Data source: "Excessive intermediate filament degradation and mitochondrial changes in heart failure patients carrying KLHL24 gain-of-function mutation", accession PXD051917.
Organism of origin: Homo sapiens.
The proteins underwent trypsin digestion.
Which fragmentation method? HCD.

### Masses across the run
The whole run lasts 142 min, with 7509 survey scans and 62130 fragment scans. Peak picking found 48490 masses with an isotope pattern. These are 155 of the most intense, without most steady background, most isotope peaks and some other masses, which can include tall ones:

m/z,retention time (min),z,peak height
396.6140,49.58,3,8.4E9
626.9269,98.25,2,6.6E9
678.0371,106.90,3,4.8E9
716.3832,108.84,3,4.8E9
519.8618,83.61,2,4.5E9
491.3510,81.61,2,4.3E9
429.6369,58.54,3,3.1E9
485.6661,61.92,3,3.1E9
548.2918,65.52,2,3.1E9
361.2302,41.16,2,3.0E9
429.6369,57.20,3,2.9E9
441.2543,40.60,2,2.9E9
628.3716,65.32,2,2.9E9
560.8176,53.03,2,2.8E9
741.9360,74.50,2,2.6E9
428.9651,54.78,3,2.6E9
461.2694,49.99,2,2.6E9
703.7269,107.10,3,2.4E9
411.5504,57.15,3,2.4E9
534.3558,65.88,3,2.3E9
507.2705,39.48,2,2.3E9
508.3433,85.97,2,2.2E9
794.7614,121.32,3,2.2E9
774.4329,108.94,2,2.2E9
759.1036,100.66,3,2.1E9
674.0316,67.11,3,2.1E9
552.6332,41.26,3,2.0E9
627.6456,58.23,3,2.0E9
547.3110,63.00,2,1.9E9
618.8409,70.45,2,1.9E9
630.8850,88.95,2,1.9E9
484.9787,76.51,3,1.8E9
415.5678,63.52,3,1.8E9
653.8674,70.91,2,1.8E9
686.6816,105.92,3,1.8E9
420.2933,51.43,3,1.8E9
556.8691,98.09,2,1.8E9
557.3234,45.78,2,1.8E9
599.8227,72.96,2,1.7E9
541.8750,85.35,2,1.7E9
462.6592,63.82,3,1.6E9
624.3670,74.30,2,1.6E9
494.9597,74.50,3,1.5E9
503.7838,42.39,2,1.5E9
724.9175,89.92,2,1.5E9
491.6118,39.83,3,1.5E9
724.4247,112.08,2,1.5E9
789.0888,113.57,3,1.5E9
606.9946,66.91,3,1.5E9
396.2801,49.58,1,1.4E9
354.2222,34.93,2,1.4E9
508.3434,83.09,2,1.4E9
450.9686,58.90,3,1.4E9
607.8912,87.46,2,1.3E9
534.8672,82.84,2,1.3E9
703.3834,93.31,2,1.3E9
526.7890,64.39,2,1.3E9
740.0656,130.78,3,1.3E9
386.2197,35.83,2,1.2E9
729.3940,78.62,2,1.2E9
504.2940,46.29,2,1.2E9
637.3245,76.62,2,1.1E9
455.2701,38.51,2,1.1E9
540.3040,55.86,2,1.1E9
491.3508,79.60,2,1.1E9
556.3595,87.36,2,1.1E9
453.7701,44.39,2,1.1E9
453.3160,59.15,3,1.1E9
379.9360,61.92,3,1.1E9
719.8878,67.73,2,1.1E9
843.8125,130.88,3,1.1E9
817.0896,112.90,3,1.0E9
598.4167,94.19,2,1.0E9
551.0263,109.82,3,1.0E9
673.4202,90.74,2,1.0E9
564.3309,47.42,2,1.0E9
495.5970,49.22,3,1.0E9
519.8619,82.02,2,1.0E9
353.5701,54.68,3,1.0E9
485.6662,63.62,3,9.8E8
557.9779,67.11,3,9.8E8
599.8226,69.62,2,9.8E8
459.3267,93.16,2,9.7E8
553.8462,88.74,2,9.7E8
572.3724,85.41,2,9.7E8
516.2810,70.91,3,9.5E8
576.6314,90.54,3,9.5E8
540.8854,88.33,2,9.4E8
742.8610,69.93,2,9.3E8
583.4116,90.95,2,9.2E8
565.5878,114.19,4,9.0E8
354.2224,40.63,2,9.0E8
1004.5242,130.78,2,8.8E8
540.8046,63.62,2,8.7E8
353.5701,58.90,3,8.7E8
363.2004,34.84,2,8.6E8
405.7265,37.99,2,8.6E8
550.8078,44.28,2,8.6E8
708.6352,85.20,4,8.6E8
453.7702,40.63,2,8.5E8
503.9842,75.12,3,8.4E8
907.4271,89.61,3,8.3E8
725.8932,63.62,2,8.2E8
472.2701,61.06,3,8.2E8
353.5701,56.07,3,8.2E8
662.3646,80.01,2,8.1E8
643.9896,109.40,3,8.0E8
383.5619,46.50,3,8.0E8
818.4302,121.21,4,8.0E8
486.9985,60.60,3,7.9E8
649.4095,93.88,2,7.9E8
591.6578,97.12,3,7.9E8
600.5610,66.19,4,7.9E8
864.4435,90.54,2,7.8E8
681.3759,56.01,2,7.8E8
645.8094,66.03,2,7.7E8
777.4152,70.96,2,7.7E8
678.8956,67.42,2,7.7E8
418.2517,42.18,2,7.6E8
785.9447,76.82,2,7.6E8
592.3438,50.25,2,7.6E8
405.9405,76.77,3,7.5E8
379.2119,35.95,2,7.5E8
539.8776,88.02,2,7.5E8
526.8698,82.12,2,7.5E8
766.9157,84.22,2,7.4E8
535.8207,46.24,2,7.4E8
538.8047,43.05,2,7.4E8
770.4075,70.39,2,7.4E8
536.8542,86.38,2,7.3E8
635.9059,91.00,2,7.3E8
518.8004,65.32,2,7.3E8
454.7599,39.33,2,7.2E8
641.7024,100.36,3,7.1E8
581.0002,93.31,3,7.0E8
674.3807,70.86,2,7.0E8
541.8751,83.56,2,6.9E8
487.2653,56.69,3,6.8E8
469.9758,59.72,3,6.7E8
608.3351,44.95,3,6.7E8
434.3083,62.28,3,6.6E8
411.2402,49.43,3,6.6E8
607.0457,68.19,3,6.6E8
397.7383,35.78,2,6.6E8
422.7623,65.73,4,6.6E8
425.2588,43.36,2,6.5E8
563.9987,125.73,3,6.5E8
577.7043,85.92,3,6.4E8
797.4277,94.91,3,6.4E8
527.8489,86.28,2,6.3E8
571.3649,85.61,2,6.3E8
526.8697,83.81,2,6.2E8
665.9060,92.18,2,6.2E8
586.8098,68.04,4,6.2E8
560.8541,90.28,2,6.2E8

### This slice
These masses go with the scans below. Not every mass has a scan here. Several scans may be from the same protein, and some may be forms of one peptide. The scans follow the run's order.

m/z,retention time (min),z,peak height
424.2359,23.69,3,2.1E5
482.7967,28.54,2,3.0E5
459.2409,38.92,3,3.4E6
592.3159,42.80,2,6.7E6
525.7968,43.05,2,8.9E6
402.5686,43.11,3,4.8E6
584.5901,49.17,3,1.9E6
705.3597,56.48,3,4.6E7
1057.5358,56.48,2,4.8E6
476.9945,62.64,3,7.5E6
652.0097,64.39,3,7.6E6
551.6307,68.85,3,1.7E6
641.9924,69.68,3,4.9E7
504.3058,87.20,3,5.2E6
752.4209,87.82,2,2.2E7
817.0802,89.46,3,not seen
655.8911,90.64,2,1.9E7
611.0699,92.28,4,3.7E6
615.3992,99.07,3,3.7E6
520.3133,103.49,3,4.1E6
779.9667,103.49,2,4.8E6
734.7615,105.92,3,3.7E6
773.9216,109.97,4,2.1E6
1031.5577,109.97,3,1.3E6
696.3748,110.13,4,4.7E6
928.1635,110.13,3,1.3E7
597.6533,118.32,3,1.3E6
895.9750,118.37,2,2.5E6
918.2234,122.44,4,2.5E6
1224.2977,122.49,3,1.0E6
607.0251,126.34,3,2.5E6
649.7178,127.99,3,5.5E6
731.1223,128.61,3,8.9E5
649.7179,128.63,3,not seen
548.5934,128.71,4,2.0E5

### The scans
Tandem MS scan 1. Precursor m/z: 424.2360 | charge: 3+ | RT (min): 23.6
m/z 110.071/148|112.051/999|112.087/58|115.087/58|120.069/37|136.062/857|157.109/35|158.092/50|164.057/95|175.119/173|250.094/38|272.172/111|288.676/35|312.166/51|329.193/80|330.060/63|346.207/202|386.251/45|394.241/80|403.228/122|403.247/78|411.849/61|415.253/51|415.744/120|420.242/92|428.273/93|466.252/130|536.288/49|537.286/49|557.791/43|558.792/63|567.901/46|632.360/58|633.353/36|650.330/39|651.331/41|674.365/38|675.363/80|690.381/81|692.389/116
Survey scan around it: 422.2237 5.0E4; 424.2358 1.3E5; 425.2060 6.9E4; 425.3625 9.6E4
Possible identities:
#1 [+304.2071]-RTAGDHPGR | 90%
Fragment matches: 110.071: immonium H, 112.087: immonium R-NH3, 157.109: y1-H2O, 158.092: y1-NH3, 175.119: y1, 312.166: y3-NH3, 329.193: y3, 403.228: b5++, 466.252: y4

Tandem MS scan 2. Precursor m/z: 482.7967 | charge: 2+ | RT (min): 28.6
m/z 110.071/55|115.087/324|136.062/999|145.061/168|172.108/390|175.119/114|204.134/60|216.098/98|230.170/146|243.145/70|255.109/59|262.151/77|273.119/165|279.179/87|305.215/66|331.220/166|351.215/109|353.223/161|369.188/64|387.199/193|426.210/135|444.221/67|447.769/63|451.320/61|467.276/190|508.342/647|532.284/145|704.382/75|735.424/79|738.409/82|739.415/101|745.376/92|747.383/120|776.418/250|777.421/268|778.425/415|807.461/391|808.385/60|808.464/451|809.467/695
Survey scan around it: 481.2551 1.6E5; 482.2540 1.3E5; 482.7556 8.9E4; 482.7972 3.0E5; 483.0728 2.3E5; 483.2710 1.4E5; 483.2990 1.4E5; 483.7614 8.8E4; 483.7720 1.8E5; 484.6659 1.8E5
Possible identities: no reliable match

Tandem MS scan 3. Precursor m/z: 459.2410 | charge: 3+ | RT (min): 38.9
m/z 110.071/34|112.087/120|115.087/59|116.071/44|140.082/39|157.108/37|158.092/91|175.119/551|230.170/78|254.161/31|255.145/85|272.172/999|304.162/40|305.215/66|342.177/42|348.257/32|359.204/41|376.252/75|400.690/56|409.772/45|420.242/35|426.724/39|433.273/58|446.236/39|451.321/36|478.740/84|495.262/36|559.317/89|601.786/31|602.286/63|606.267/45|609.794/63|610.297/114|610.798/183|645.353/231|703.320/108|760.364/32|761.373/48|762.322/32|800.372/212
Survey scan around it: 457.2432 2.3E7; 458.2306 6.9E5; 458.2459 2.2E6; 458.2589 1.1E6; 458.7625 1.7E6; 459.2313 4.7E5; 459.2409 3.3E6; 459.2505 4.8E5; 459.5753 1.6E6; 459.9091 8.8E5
Possible identities:
#1 [+304.2071]-DRPPC[+57.0215]SPSR | 90%
#2 [+304.2071]-DRPPC[+57.0215]SSPR | 10%
Fragment matches under the best match: 112.087: immonium R-NH3, 157.108: y1-H2O, 158.092: y1-NH3, 175.119: y1, 305.215: whole tag, 342.177: y3-NH3, 359.204: y3, 400.690: y7++, 420.242: b1, 446.236: y4, 478.740: y8++, 559.317: b2-NH3, 606.267: y5, 703.320: y6, 800.372: y7

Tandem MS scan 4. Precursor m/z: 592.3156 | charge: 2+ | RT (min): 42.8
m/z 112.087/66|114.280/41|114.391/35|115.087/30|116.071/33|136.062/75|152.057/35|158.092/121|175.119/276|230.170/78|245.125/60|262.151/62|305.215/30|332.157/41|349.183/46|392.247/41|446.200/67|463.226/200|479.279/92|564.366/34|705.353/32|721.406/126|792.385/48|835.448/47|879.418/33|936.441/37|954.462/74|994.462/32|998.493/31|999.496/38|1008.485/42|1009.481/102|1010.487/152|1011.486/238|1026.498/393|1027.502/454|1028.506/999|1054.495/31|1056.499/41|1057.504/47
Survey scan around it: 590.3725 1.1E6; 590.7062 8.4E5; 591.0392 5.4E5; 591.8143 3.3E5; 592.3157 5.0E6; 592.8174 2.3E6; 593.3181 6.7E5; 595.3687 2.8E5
Possible identities:
#1 [+304.2071]-SSLENSSR | 99%
Fragment matches: 112.087: immonium R-NH3, 158.092: y1-NH3, 175.119: y1, 245.125: y2-NH3, 262.151: y2, 305.215: whole tag, 332.157: y3-NH3, 349.183: y3, 392.247: b1, 446.200: y4-NH3, 463.226: y4, 479.279: b2, 564.366: a3, 705.353: y6, 721.406: b4, 792.385: y7, 835.448: b5

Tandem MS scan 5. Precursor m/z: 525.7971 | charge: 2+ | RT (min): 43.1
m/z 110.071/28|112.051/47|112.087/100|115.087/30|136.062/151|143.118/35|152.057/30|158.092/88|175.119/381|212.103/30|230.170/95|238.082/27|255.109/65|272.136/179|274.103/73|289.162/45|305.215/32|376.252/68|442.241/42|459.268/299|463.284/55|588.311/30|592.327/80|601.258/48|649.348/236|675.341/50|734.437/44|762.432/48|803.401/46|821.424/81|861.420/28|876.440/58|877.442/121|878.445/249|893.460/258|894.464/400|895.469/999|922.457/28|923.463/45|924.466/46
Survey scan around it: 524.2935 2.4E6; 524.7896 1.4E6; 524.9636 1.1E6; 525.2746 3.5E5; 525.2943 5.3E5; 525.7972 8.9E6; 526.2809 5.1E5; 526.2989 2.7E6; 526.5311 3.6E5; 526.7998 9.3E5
Possible identities:
#1 [+304.2071]-ADTGGLGR | 45%
#2 [+304.2071]-ADTGLGGR | 40%
Fragment matches under the best match: 112.087: immonium R-NH3, 158.092: y1-NH3, 175.119: y1, 274.103: internal DTG, 305.215: whole tag, 376.252: b1, 442.241: y5-NH3, 459.268: y5, 463.284: a2, 592.327: b3, 649.348: b4, 675.341: y7

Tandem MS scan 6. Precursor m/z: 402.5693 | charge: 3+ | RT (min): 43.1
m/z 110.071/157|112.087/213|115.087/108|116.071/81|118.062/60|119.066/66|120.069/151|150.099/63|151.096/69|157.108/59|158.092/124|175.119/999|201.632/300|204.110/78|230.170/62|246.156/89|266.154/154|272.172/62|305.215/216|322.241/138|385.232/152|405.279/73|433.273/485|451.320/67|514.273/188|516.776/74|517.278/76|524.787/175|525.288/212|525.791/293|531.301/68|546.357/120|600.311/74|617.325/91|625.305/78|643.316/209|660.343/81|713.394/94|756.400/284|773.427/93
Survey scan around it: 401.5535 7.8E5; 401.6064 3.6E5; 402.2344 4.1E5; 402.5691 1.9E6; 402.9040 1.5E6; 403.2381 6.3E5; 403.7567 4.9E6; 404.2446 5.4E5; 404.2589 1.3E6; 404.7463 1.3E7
Possible identities:
#1 [+304.2071]-QLEEARR | 99%
Fragment matches: 112.087: immonium R-NH3, 157.108: y1-H2O, 158.092: y1-NH3, 175.119: y1, 201.632: y3++, 266.154: y4++, 305.215: whole tag, 385.232: y3-NH3, 405.279: a1, 433.273: b1, 514.273: y4-NH3, 531.301: y4, 546.357: b2, 643.316: y5-NH3, 660.343: y5, 756.400: y6-NH3, 773.427: y6

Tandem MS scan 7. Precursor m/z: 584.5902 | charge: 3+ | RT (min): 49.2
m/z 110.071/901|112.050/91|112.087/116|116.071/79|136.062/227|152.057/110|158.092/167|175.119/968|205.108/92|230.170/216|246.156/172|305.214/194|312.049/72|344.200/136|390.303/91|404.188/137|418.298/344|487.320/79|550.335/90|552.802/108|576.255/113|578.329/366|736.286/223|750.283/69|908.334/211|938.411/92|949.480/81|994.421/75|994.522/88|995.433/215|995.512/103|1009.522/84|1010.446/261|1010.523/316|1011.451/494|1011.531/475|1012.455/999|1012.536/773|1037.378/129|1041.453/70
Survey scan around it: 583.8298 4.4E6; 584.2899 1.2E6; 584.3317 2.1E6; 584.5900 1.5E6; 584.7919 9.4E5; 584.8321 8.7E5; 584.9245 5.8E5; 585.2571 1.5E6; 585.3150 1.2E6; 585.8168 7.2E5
Possible identities:
#1 [+304.2071]-LC[+57.0215]HEGDC[+57.0215]GPC[+57.0215]SR | 99%
Fragment matches: 110.071: immonium H, 112.087: immonium R-NH3, 158.092: y1-NH3, 175.119: y1, 305.214: whole tag, 390.303: a1, 418.298: b1, 550.335: a2, 576.255: y5, 578.329: b2, 736.286: y6, 908.334: y8, 1037.378: y9

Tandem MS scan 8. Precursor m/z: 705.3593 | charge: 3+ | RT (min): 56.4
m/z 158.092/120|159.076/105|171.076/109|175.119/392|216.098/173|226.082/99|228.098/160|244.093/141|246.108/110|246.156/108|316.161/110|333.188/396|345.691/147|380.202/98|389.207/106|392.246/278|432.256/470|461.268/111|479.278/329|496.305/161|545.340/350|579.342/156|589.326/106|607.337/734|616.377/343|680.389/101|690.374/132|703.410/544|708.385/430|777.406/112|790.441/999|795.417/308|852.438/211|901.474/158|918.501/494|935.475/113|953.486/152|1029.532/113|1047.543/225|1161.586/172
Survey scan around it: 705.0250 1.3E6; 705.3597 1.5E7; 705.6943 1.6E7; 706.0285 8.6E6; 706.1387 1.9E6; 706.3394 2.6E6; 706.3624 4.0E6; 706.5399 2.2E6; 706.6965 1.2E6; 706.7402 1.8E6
Possible identities:
#1 [+304.2071]-SSQTSGTNEQSSAIVSAR | 99%
Fragment matches: 158.092: y1-NH3, 159.076: internal GT, 175.119: y1, 216.098: internal SQ, 226.082: internal NE-H2O, 228.098: internal TSG-H2O, 244.093: internal NE, 246.108: internal TSG, 246.156: y2, 316.161: y3-NH3, 333.188: y3, 392.246: b1, 432.256: y4, 461.268: b2-H2O, 479.278: b2, 545.340: y5, 579.342: a3, 589.326: b3-H2O, 607.337: b3, 616.377: y6, 680.389: a4, 690.374: b4-H2O, 703.410: y7, 708.385: b4, 777.406: b5-H2O, 790.441: y8, 795.417: b5, 852.438: b6, 901.474: y9-NH3, 918.501: y9, 935.475: b7-H2O, 953.486: b7, 1029.532: y10-H2O, 1047.543: y10, 1161.586: y11

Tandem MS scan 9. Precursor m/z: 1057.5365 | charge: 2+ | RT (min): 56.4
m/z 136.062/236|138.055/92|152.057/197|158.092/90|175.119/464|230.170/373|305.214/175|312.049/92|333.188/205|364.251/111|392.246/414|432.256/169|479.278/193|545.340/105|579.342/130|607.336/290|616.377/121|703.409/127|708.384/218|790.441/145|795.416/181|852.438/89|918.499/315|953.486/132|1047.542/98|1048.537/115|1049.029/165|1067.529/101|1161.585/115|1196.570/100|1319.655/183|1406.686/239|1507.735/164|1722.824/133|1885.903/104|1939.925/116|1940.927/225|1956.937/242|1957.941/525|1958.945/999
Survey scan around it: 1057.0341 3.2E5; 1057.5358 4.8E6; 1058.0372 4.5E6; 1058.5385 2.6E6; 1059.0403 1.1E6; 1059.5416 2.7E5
Same neutral mass as scan 8, in a different charge state and at about the same time. Recurring here: that scan's y4, y5, y6, y7, y8, y9, y10 and y11.
Possible identities:
#1 [+304.2071]-SSQTSGTNEQSSAIVSAR | 99%
Fragment matches: 158.092: y1-NH3, 175.119: y1, 305.214: whole tag, 333.188: y3, 364.251: a1, 392.246: b1, 432.256: y4, 479.278: b2, 545.340: y5, 579.342: a3, 607.336: b3, 616.377: y6, 703.409: y7, 708.384: b4, 790.441: y8, 795.416: b5, 852.438: b6, 918.499: y9, 953.486: b7, 1047.542: y10, 1048.537: precursor-H2O++, 1049.029: precursor-NH3++, 1067.529: b8, 1161.585: y11, 1196.570: b9, 1319.655: y13, 1406.686: y14, 1507.735: y15, 1722.824: y17

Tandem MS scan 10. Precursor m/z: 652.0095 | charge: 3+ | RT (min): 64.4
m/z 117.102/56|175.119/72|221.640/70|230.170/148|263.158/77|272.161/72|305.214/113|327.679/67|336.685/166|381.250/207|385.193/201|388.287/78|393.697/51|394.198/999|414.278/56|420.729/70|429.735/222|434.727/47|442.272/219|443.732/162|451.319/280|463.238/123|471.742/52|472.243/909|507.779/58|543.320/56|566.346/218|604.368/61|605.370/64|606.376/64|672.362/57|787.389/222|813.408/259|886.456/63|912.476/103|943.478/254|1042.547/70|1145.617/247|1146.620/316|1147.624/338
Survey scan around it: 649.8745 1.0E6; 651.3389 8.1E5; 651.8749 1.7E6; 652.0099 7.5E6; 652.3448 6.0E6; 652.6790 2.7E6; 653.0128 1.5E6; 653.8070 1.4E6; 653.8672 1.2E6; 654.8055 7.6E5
Possible identities:
#1 [+304.2071]-HTEDVGVVC[+57.0215]SDK[+304.2071] | 99%
Fragment matches: 221.640: b1++, 263.158: b2-H2O++, 272.161: b2++, 305.214: whole tag, 327.679: b3-H2O++, 336.685: b3++, 385.193: b4-H2O++, 394.198: b4++, 414.278: a1, 434.727: b5-H2O++, 442.272: b1, 443.732: b5++, 451.319: y1, 463.238: b6-H2O++, 472.243: b6++, 543.320: b2, 566.346: y2, 672.362: b3, 787.389: b4, 813.408: y4, 886.456: b5, 912.476: y5, 943.478: b6, 1042.547: b7

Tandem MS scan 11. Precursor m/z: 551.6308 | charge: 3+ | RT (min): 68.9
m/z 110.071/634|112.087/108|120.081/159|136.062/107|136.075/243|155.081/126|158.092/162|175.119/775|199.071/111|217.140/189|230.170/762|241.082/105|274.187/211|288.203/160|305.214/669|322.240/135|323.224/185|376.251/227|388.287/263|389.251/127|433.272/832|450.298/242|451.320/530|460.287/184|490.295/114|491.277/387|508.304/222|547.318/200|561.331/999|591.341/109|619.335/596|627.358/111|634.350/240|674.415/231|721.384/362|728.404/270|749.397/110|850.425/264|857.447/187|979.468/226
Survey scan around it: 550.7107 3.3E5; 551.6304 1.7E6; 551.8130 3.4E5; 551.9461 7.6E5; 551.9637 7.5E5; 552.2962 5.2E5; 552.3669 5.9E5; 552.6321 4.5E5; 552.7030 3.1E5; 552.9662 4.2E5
Possible identities:
#1 [+304.2071]-QQLEESSSALTR | 99%
Fragment matches: 112.087: immonium R-NH3, 158.092: y1-NH3, 175.119: y1, 305.214: whole tag, 389.251: y3, 433.272: b1, 460.287: y4, 547.318: y5, 561.331: b2, 634.350: y6, 674.415: b3, 721.384: y7, 850.425: y8, 979.468: y9

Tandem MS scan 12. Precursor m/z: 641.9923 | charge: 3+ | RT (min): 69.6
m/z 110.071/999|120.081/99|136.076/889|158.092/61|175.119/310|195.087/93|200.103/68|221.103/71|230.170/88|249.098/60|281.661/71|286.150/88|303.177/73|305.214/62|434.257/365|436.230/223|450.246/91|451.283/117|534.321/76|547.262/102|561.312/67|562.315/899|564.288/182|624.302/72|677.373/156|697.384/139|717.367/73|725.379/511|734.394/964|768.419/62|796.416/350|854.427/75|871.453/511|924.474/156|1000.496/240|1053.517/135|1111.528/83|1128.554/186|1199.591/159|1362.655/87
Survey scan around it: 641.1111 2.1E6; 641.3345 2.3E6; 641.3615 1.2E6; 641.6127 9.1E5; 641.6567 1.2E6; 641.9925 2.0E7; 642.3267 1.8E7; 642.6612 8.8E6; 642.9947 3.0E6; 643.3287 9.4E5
Possible identities:
#1 [+304.2071]-EQYAQEHGLNFQR | 99%
Fragment matches: 110.071: immonium H, 120.081: immonium F, 136.076: immonium Y, 158.092: y1-NH3, 175.119: y1, 195.087: internal HG, 200.103: internal AQ, 286.150: y2-NH3, 303.177: y2, 305.214: whole tag, 434.257: b1, 436.230: y7++, 450.246: y3, 534.321: a2, 547.262: y4-NH3, 562.315: b2, 564.288: y4, 624.302: b8++, 677.373: y5, 697.384: a3, 717.367: y6-NH3, 725.379: b3, 734.394: y6, 768.419: a4, 796.416: b4, 854.427: y7-NH3, 871.453: y7, 924.474: b5, 1000.496: y8, 1053.517: b6, 1111.528: y9-NH3, 1128.554: y9, 1199.591: y10, 1362.655: y11

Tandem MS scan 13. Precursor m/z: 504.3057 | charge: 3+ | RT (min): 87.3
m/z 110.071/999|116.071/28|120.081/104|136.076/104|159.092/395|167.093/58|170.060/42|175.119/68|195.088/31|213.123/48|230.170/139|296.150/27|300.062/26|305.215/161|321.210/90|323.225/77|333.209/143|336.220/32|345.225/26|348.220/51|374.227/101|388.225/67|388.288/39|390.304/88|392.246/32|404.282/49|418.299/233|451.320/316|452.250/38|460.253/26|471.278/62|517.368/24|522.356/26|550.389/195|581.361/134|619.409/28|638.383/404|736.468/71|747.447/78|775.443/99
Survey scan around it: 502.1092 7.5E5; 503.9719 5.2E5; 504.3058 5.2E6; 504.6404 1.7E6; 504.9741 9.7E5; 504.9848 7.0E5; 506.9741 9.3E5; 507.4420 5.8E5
Possible identities:
#1 [+304.2071]-LYGHWVK[+304.2071] | 80%
#2 [+304.2071]-IYGHWVK[+304.2071] | 15%
Fragment matches under the best match: 110.071: immonium H, 136.076: immonium Y, 159.092: immonium W, 167.093: internal GH-CO, 195.088: internal GH, 305.215: whole tag, 388.225: b4++, 390.304: a1, 418.299: b1, 451.320: y1, 550.389: y2, 581.361: b2, 638.383: b3, 736.468: y3, 747.447: a4, 775.443: b4

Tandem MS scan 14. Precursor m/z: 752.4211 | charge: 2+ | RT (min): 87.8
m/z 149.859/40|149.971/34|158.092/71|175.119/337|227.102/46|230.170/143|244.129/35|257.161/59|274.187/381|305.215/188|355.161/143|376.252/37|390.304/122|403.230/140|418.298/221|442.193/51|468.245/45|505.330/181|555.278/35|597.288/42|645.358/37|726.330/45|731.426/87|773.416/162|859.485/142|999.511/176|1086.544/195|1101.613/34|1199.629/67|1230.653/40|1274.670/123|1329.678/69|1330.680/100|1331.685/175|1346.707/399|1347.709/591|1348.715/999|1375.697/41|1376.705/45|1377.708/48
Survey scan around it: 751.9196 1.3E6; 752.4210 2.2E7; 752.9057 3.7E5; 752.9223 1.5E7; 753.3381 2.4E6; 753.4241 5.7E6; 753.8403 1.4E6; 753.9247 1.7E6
Possible identities:
#1 [+304.2071]-LSPEQLEEVR | 99%
Fragment matches: 158.092: y1-NH3, 175.119: y1, 227.102: internal PE, 257.161: y2-NH3, 274.187: y2, 305.215: whole tag, 355.161: internal PEQ, 390.304: a1, 403.230: y3, 418.298: b1, 442.193: internal SPEQ, 468.245: internal PEQL, 505.330: b2, 597.288: internal PEQLE, 645.358: y5, 726.330: internal PEQLEE, 731.426: b4, 773.416: y6, 859.485: b5, 999.511: y8, 1086.544: y9, 1101.613: b7, 1230.653: b8

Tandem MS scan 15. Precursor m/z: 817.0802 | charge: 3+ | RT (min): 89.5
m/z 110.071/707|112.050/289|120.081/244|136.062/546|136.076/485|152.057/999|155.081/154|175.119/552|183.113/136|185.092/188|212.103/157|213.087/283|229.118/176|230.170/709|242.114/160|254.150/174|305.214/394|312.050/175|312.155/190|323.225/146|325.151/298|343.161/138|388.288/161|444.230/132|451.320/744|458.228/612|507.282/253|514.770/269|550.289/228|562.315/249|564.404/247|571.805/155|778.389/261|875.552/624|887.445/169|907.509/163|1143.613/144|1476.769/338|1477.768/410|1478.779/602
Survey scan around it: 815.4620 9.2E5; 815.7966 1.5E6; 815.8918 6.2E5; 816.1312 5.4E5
Possible identities: no reliable match

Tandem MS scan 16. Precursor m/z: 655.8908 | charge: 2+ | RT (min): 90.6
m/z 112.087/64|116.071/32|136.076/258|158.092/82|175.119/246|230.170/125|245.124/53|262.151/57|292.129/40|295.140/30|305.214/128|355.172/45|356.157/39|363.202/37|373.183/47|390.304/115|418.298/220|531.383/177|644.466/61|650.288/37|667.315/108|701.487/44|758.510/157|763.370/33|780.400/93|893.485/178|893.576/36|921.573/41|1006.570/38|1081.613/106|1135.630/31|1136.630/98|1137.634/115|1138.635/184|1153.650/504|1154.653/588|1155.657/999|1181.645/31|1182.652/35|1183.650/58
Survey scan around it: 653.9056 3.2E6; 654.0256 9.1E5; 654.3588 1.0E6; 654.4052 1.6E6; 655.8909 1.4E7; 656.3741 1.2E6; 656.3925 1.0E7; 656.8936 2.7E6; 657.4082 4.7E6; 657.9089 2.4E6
Possible identities:
#1 [+304.2071]-ILLGGYQSR | 99%
Fragment matches: 112.087: immonium R-NH3, 136.076: immonium Y, 158.092: y1-NH3, 175.119: y1, 245.124: y2-NH3, 262.151: y2, 305.214: whole tag, 373.183: y3-NH3, 390.304: a1, 418.298: b1, 531.383: b2, 644.466: b3, 650.288: y6-NH3, 667.315: y6, 701.487: b4, 758.510: b5, 763.370: y7-NH3, 780.400: y7, 893.485: y8, 893.576: a6, 921.573: b6

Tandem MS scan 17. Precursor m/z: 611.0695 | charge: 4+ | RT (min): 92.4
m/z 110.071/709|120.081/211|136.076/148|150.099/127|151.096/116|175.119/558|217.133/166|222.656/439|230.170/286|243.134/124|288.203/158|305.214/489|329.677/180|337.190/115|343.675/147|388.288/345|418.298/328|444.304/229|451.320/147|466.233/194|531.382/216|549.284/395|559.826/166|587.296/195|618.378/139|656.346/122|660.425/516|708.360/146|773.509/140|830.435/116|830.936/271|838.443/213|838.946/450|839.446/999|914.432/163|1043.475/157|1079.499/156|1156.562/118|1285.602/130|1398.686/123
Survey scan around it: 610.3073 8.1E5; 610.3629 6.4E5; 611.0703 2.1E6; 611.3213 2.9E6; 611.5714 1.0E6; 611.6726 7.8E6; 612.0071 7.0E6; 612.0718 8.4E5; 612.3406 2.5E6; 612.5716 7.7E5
Possible identities:
#1 [+304.2071]-EDHK[+304.2071]PFGDDEVELFR | 90%
Fragment matches: 110.071: immonium H, 120.081: immonium F, 175.119: y1, 305.214: whole tag, 343.675: b3++, 549.284: b2, 559.826: b4++, 1079.499: y9

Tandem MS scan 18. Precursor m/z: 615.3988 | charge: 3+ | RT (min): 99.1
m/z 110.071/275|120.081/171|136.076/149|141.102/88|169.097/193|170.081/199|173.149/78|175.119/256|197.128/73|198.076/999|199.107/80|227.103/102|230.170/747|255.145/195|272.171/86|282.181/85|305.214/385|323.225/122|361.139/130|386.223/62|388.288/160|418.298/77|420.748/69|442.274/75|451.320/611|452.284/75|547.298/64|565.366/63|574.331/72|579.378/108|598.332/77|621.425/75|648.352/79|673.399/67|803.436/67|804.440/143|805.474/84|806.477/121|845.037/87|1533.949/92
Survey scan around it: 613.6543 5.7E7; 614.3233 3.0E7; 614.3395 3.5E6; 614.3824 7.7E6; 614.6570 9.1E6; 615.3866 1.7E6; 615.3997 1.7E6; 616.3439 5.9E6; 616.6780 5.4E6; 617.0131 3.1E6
Possible identities: unknown

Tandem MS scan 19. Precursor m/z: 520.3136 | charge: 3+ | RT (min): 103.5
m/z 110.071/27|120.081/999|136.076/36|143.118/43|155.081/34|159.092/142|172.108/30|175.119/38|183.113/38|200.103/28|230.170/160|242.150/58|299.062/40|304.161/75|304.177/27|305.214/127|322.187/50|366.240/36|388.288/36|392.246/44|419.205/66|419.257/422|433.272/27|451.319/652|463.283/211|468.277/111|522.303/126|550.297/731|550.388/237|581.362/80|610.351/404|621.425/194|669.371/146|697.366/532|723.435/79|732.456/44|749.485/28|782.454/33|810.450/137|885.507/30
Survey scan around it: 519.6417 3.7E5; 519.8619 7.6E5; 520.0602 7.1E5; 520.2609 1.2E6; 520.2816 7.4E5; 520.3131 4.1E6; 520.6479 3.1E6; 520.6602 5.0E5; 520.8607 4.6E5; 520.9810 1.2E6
Possible identities:
#1 [+304.2071]-NMFLQAVK[+304.2071] | 99%
Fragment matches: 120.081: immonium F, 172.108: internal QA-CO, 200.103: internal QA, 242.150: internal LQ, 305.214: whole tag, 419.257: b1, 451.319: y1, 522.303: a2, 550.297: b2, 550.388: y2, 621.425: y3, 669.371: a3, 697.366: b3, 732.456: y4-NH3, 749.485: y4, 782.454: a4, 810.450: b4

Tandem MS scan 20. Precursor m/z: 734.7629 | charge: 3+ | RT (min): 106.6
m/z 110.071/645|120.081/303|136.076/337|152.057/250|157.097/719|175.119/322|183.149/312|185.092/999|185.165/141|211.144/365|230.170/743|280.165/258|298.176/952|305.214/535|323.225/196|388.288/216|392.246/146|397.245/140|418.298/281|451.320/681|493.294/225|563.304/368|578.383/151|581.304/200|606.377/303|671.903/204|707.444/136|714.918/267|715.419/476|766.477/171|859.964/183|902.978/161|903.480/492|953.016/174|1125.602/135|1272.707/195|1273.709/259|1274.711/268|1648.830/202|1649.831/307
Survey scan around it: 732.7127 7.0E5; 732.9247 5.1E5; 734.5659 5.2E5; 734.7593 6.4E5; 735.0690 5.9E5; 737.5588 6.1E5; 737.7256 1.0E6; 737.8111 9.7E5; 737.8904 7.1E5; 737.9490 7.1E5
Possible identities:
#1 [+304.2071]-IQQILTSTGFSDK[+304.2071]R | 60%
Fragment matches: 120.081: immonium F, 175.119: y1, 305.214: whole tag, 418.298: b1

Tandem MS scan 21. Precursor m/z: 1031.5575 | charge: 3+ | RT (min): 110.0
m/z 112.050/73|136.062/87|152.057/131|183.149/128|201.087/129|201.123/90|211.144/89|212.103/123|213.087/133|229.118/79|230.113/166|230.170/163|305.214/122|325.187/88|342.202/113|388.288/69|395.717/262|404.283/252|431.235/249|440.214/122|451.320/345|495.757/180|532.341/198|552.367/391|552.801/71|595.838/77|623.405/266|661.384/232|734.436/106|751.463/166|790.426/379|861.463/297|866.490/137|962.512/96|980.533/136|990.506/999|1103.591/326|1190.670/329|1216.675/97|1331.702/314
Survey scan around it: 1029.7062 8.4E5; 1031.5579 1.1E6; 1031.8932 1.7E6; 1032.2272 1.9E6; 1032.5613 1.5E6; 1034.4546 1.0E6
Possible identities:
#1 [+304.2071]-VQEEAEILDIQTQTPLNDQATK[+304.2071] | 99%
Fragment matches: 183.149: internal PL-CO, 201.087: internal EA, 201.123: internal LD-CO, 211.144: internal PL, 212.103: internal QT-H2O, 229.118: internal LD, 230.113: internal QT, 305.214: whole tag, 325.187: internal PLN, 342.202: internal ILD, 404.283: b1, 440.214: internal PLND, 451.320: y1, 532.341: b2, 552.367: y2, 595.838: y8++, 623.405: y3, 661.384: b3, 734.436: y4-NH3, 751.463: y4, 790.426: b4, 861.463: b5, 866.490: y5, 962.512: a6, 980.533: y6, 990.506: b6, 1103.591: b7, 1190.670: y8, 1216.675: b8, 1331.702: b9

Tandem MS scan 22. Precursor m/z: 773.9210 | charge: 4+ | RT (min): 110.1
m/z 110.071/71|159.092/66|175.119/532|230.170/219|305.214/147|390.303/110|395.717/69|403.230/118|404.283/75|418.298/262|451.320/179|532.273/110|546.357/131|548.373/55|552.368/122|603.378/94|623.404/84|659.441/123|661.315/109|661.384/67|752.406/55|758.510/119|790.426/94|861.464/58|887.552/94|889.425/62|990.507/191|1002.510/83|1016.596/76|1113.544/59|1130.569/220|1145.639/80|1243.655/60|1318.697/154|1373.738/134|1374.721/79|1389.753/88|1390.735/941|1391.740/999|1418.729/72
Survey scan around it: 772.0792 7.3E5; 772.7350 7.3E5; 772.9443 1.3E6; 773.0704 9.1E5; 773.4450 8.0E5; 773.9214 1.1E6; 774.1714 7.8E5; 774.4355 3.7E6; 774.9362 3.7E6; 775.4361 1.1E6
Same neutral mass as scan 21, at another charge and at about the same time. Recurring here: scan 21's b1, b3, b4, b5, b6, y1, y2 and y3.
Possible identities:
#1 [+304.2071]-VQEEAEILDIQTQTPLNDQATK[+304.2071] | 90%
Fragment matches: 305.214: whole tag, 404.283: b1, 451.320: y1, 552.368: y2, 623.404: y3, 661.384: b3, 752.406: y11-NH3++, 790.426: b4, 861.464: b5, 990.507: b6
Probable second peptide in the scan: [+304.2071]-IQLVEEELDR/2 at m/z 774.43, with 175.119: y1, 403.230: y3, 532.273: y4, 546.357: b2, 659.441: b3, 661.315: y5, 758.510: b4, 887.552: b5, 889.425: y7, 1002.510: y8, 1016.596: b6, 1130.569: y9, 1145.639: b7

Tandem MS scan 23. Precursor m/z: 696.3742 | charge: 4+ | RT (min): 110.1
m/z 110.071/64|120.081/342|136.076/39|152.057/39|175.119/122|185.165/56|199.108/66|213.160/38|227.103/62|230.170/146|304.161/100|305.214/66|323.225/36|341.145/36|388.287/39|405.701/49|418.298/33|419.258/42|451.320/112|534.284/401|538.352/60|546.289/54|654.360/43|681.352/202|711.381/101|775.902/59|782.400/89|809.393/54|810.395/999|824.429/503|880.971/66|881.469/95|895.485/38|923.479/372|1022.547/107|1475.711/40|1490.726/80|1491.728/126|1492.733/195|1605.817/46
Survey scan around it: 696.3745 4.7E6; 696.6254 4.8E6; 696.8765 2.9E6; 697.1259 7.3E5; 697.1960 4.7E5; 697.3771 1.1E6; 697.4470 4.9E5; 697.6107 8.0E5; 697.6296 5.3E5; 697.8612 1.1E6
Possible identities:
#1 [+304.2071]-NDFEIVLPENAEK[+304.2071]ELEER | 99%
Fragment matches: 120.081: immonium F, 175.119: y1, 185.165: internal IV-CO, 199.108: internal PE-CO, 213.160: internal IV, 227.103: internal PE, 304.161: y2, 305.214: whole tag, 341.145: internal PEN, 419.258: b1, 534.284: b2, 546.289: y4, 654.360: y8++, 681.352: b3, 711.381: y9++, 775.902: y10++, 782.400: a4, 810.395: b4, 824.429: y11++, 880.971: y12++, 881.469: y12++ iso1, 895.485: a5, 923.479: b5, 1022.547: b6

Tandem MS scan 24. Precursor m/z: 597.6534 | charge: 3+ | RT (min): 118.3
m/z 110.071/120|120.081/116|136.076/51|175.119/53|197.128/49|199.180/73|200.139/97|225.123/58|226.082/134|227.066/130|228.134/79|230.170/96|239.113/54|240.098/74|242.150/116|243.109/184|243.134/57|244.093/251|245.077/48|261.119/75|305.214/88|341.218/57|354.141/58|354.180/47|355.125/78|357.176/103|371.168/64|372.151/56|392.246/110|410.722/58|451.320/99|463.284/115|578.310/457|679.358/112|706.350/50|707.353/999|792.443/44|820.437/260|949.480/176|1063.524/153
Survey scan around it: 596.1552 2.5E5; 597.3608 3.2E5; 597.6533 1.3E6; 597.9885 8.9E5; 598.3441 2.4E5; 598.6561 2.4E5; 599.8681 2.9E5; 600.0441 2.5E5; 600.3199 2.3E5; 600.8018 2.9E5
Possible identities:
#1 [+304.2071]-SADELENLILQQN | 99%
Fragment matches: 200.139: internal NL-CO, 225.123: internal EL-H2O, 227.066: internal DE-H2O, 228.134: internal NL, 242.150: internal LQ, 243.109: y2-H2O, 243.134: internal EL, 244.093: y2-NH3, 245.077: internal DE, 261.119: y2, 305.214: whole tag, 341.218: internal NLI, 357.176: internal LEN, 371.168: y3-H2O, 372.151: y3-NH3, 392.246: b1, 463.284: b2, 578.310: b3, 679.358: a4, 707.353: b4, 792.443: a5, 820.437: b5, 949.480: b6, 1063.524: b7

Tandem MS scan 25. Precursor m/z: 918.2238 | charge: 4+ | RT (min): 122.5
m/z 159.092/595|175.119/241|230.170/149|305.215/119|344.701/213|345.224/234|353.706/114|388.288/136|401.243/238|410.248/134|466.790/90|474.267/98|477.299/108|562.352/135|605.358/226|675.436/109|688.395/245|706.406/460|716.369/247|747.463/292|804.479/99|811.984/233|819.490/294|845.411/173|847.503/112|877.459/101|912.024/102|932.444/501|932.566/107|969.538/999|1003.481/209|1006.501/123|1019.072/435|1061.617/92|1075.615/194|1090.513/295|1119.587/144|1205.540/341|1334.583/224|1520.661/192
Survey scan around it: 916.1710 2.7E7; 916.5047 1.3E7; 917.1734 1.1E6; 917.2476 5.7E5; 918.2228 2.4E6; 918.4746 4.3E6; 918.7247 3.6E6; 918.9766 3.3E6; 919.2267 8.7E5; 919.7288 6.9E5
Possible identities:
#1 [+304.2071]-TAQTILEK[+304.2071]EAEDVIWEDSASENQEGLR | 99%
Fragment matches: 159.092: immonium W, 175.119: y1, 305.215: whole tag, 345.224: y3, 474.267: y4, 477.299: b2, 562.352: internal EK[+304.2071], 605.358: b3, 675.436: internal LEK[+304.2071], 688.395: b4-H2O, 706.406: b4, 716.369: y6, 747.463: b8++, 804.479: internal LEK[+304.2071]E, 811.984: b9++, 819.490: b5, 845.411: y7, 847.503: b10++, 912.024: b11++, 932.444: y8, 932.566: b6, 969.538: b12++, 1003.481: y9, 1019.072: b13++, 1061.617: b7, 1075.615: b14++, 1090.513: y10, 1205.540: y11, 1334.583: y12, 1520.661: y13

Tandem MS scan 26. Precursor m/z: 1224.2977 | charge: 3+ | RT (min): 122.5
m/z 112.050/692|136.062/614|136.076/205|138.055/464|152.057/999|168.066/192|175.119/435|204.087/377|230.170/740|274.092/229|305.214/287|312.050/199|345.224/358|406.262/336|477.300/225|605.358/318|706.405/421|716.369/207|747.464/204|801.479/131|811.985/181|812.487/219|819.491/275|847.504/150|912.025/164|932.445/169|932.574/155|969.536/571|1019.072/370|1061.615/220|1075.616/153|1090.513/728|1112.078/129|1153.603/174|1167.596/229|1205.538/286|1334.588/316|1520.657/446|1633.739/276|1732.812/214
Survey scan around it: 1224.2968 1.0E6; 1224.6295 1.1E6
Possible identities:
#1 [+304.2071]-TAQTILEK[+304.2071]EAEDVIWEDSASENQEGLR as its M+1 isotope | 99%
Fragment matches: 175.119: y1, 305.214: whole tag, 345.224: y3, 406.262: b1, 477.300: b2, 605.358: b3, 706.405: b4, 716.369: y6, 747.464: b8++, 801.479: b5-H2O, 811.985: b9++, 812.487: b9++ iso1, 819.491: b5, 847.504: b10++, 912.025: b11++, 932.445: y8, 932.574: b6, 969.536: b12++, 1019.072: b13++, 1061.615: b7, 1075.616: b14++, 1090.513: y10, 1205.538: y11, 1334.588: y12, 1520.657: y13, 1633.739: y14, 1732.812: y15

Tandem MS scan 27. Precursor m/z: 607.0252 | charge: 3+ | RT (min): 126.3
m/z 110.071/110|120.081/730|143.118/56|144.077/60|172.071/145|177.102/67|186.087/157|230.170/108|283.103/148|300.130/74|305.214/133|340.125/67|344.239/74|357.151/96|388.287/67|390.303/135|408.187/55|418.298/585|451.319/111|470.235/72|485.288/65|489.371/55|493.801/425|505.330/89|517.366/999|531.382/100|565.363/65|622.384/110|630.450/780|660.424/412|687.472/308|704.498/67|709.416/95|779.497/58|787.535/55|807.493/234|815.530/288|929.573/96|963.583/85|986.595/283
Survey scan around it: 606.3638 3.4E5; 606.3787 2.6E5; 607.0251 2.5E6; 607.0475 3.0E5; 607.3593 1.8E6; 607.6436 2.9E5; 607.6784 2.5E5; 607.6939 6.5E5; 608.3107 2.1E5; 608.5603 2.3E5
Possible identities:
#1 [+304.2071]-LLEFVGFSGNK[+304.2071] | 99%
Fragment matches: 120.081: immonium F, 305.214: whole tag, 390.303: a1, 418.298: b1, 451.319: y1, 531.382: b2, 565.363: y2, 622.384: y3, 660.424: b3, 709.416: y4, 779.497: a4, 807.493: b4, 963.583: b6

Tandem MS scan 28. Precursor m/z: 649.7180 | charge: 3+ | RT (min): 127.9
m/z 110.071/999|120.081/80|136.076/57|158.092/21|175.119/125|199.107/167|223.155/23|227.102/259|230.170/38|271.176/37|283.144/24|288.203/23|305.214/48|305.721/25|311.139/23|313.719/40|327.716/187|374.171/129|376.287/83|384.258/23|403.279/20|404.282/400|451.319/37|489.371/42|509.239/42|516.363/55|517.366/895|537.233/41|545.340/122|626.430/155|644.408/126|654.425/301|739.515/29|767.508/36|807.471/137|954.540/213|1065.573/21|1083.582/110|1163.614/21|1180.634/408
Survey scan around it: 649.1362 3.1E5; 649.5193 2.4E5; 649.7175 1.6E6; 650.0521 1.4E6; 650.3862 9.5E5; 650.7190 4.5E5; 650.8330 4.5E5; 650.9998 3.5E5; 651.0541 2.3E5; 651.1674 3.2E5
Possible identities:
#1 [+304.2071]-VLHIPEFYVGSILR | 99%
Fragment matches: 110.071: immonium H, 120.081: immonium F, 136.076: immonium Y, 158.092: y1-NH3, 175.119: y1, 199.107: internal PE-CO, 227.102: internal PE, 271.176: y2-NH3, 283.144: internal FY-CO, 288.203: y2, 305.214: whole tag, 311.139: internal FY, 327.716: b3++, 374.171: internal PEF, 376.287: a1, 384.258: b4++, 404.282: b1, 489.371: a2, 517.366: b2, 537.233: internal PEFY, 545.340: y5, 626.430: a3, 644.408: y6, 654.425: b3, 739.515: a4, 767.508: b4, 807.471: y7, 954.540: y8, 1065.573: y9-H2O, 1083.582: y9, 1163.614: y10-NH3, 1180.634: y10

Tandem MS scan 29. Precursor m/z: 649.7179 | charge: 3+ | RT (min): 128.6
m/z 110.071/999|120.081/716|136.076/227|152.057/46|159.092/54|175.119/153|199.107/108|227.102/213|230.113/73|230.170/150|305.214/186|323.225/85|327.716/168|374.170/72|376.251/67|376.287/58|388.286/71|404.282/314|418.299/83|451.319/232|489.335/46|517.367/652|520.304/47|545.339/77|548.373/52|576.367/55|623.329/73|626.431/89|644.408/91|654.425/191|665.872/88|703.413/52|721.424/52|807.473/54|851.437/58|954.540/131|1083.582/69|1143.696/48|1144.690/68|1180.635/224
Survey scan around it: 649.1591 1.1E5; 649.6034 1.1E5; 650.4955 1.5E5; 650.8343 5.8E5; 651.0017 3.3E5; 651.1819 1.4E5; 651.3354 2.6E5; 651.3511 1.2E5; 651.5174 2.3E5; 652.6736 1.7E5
Same precursor as scan 28. Recurring here: that scan's b3++, y1, y5, y6, y7, y8, y9 and y10.
Possible identities:
#1 [+304.2071]-VLHIPEFYVGSILR | 99%
Fragment matches: 110.071: immonium H, 120.081: immonium F, 136.076: immonium Y, 175.119: y1, 199.107: internal PE-CO, 227.102: internal PE, 305.214: whole tag, 327.716: b3++, 374.170: internal PEF, 376.287: a1, 404.282: b1, 517.367: b2, 545.339: y5, 626.431: a3, 644.408: y6, 654.425: b3, 807.473: y7, 954.540: y8, 1083.582: y9, 1180.635: y10

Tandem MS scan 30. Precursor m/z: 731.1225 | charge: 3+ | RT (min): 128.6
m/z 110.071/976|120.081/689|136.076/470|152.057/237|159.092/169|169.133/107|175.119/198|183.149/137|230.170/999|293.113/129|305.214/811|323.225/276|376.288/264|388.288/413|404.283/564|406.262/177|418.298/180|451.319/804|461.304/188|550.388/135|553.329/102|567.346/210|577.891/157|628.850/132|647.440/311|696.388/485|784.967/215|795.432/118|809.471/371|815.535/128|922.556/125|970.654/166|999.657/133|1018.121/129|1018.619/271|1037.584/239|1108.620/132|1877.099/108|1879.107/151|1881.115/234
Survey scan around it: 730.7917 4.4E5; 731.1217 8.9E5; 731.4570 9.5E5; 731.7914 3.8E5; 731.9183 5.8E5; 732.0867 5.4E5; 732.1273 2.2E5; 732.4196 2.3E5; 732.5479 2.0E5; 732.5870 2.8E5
Possible identities:
#1 [+304.2071]-VYELIDALSK[+304.2071]K[+304.2071] | 99%
Fragment matches: 136.076: immonium Y, 305.214: whole tag, 376.288: a1, 404.283: b1, 451.319: y1, 567.346: b2, 577.891: y5++, 696.388: b3, 809.471: b4, 922.556: b5, 970.654: y3, 1037.584: b6, 1108.620: b7

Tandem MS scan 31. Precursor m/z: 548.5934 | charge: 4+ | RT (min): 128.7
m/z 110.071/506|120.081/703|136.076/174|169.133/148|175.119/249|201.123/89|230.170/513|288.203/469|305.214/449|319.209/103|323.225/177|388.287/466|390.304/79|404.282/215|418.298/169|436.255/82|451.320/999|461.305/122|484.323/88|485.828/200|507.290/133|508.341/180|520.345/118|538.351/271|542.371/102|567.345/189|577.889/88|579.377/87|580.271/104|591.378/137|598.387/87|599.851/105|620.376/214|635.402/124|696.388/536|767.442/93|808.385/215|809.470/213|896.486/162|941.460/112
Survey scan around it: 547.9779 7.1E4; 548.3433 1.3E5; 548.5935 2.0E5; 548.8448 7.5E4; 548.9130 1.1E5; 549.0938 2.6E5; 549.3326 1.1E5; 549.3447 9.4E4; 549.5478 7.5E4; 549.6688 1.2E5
Same neutral mass as scan 30, in a different charge state and at about the same time. Recurring here: that scan's b1, b2, b3, b4, y1 and y5++.
Possible identities:
#1 [+304.2071]-VYELIDALSK[+304.2071]K[+304.2071] | 98%
Fragment matches: 136.076: immonium Y, 305.214: whole tag, 404.282: b1, 451.320: y1, 485.828: y3++, 542.371: y4++, 567.345: b2, 577.889: y5++, 635.402: y6++, 696.388: b3, 809.470: b4

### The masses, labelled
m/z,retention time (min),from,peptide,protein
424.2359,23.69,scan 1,[+304.2071]-RTAGDHPGR,GFPT1
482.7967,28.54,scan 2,unknown,-
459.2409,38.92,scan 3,[+304.2071]-DRPPC[+57.0215]SPSR,PTBP3
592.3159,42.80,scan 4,[+304.2071]-SSLENSSR,TTC39A
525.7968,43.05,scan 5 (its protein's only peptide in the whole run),[+304.2071]-ADTGGLGR (only a guess),"RBL2, if the peptide is right (rests on one peptide)"
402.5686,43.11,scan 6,[+304.2071]-QLEEARR,CDC5L (or a close relative)
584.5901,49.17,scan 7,[+304.2071]-LC[+57.0215]HEGDC[+57.0215]GPC[+57.0215]SR,NFX1
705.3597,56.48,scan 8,[+304.2071]-SSQTSGTNEQSSAIVSAR,USO1
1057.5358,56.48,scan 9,[+304.2071]-SSQTSGTNEQSSAIVSAR,USO1
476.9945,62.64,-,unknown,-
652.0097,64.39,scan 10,[+304.2071]-HTEDVGVVC[+57.0215]SDK[+304.2071],LOXL2
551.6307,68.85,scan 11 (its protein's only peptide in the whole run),[+304.2071]-QQLEESSSALTR,CEP131 (rests on one peptide)
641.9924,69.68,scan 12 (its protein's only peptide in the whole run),[+304.2071]-EQYAQEHGLNFQR,PMVK (rests on one peptide)
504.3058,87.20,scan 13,[+304.2071]-LYGHWVK[+304.2071] (I or L uncertain),PHKG2 (or a close relative)
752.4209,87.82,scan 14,[+304.2071]-LSPEQLEEVR,PHKG2
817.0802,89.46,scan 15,unknown,-
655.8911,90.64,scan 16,[+304.2071]-ILLGGYQSR,CDC5L
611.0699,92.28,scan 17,[+304.2071]-EDHK[+304.2071]PFGDDEVELFR,TTC39A
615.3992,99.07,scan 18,unknown,-
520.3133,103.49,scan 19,[+304.2071]-NMFLQAVK[+304.2071],DIAPH1
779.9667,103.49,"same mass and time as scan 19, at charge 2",[+304.2071]-NMFLQAVK[+304.2071],DIAPH1
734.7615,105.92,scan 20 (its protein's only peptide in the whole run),[+304.2071]-IQQILTSTGFSDK[+304.2071]R (uncertain),"DIMT1, if the peptide is right (rests on one peptide)"
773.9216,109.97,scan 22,[+304.2071]-VQEEAEILDIQTQTPLNDQATK[+304.2071],AKAP5
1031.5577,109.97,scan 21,[+304.2071]-VQEEAEILDIQTQTPLNDQATK[+304.2071],AKAP5
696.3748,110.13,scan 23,[+304.2071]-NDFEIVLPENAEK[+304.2071]ELEER,CDC5L
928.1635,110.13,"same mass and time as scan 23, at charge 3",[+304.2071]-NDFEIVLPENAEK[+304.2071]ELEER,CDC5L
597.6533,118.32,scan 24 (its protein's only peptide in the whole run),[+304.2071]-SADELENLILQQN,NOL4L (or a close relative) (rests on one peptide)
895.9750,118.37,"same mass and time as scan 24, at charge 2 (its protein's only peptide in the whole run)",[+304.2071]-SADELENLILQQN,NOL4L (or a close relative) (rests on one peptide)
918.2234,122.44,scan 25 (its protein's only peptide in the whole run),[+304.2071]-TAQTILEK[+304.2071]EAEDVIWEDSASENQEGLR,RNASEH2A (rests on one peptide)
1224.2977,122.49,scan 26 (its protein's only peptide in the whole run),[+304.2071]-TAQTILEK[+304.2071]EAEDVIWEDSASENQEGLR as its M+1 isotope,RNASEH2A (rests on one peptide)
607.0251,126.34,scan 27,[+304.2071]-LLEFVGFSGNK[+304.2071],TTC39A
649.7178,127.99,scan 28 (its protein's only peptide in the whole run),[+304.2071]-VLHIPEFYVGSILR,MRPL19 (rests on one peptide)
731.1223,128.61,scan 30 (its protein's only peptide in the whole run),[+304.2071]-VYELIDALSK[+304.2071]K[+304.2071],RBSN (rests on one peptide)
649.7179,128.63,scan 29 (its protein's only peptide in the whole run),[+304.2071]-VLHIPEFYVGSILR,MRPL19 (rests on one peptide)
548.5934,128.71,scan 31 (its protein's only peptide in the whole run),[+304.2071]-VYELIDALSK[+304.2071]K[+304.2071],RBSN (rests on one peptide)

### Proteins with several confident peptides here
- Scans 4, 17 and 27: 3 peptides of Tetratricopeptide repeat protein 39A (TTC39A, Q5SRH9). These scans cover residues 244-254, 404-418 and 598-605 of its 613 residues.
- Scans 6, 16 and 23: 3 peptides of Cell division cycle 5-like protein (CDC5L, Q99459). These scans cover residues 175-181, 488-505 and 719-727 of its 802 residues. 1 of the peptides could also come from a close relative.
- Scans 13 and 14: 2 peptides of Phosphorylase b kinase gamma catalytic chain, liver/testis isoform (PHKG2, P15735). These scans cover residues 62-71 and 357-363 of its 406 residues. 1 of the peptides could also come from a close relative.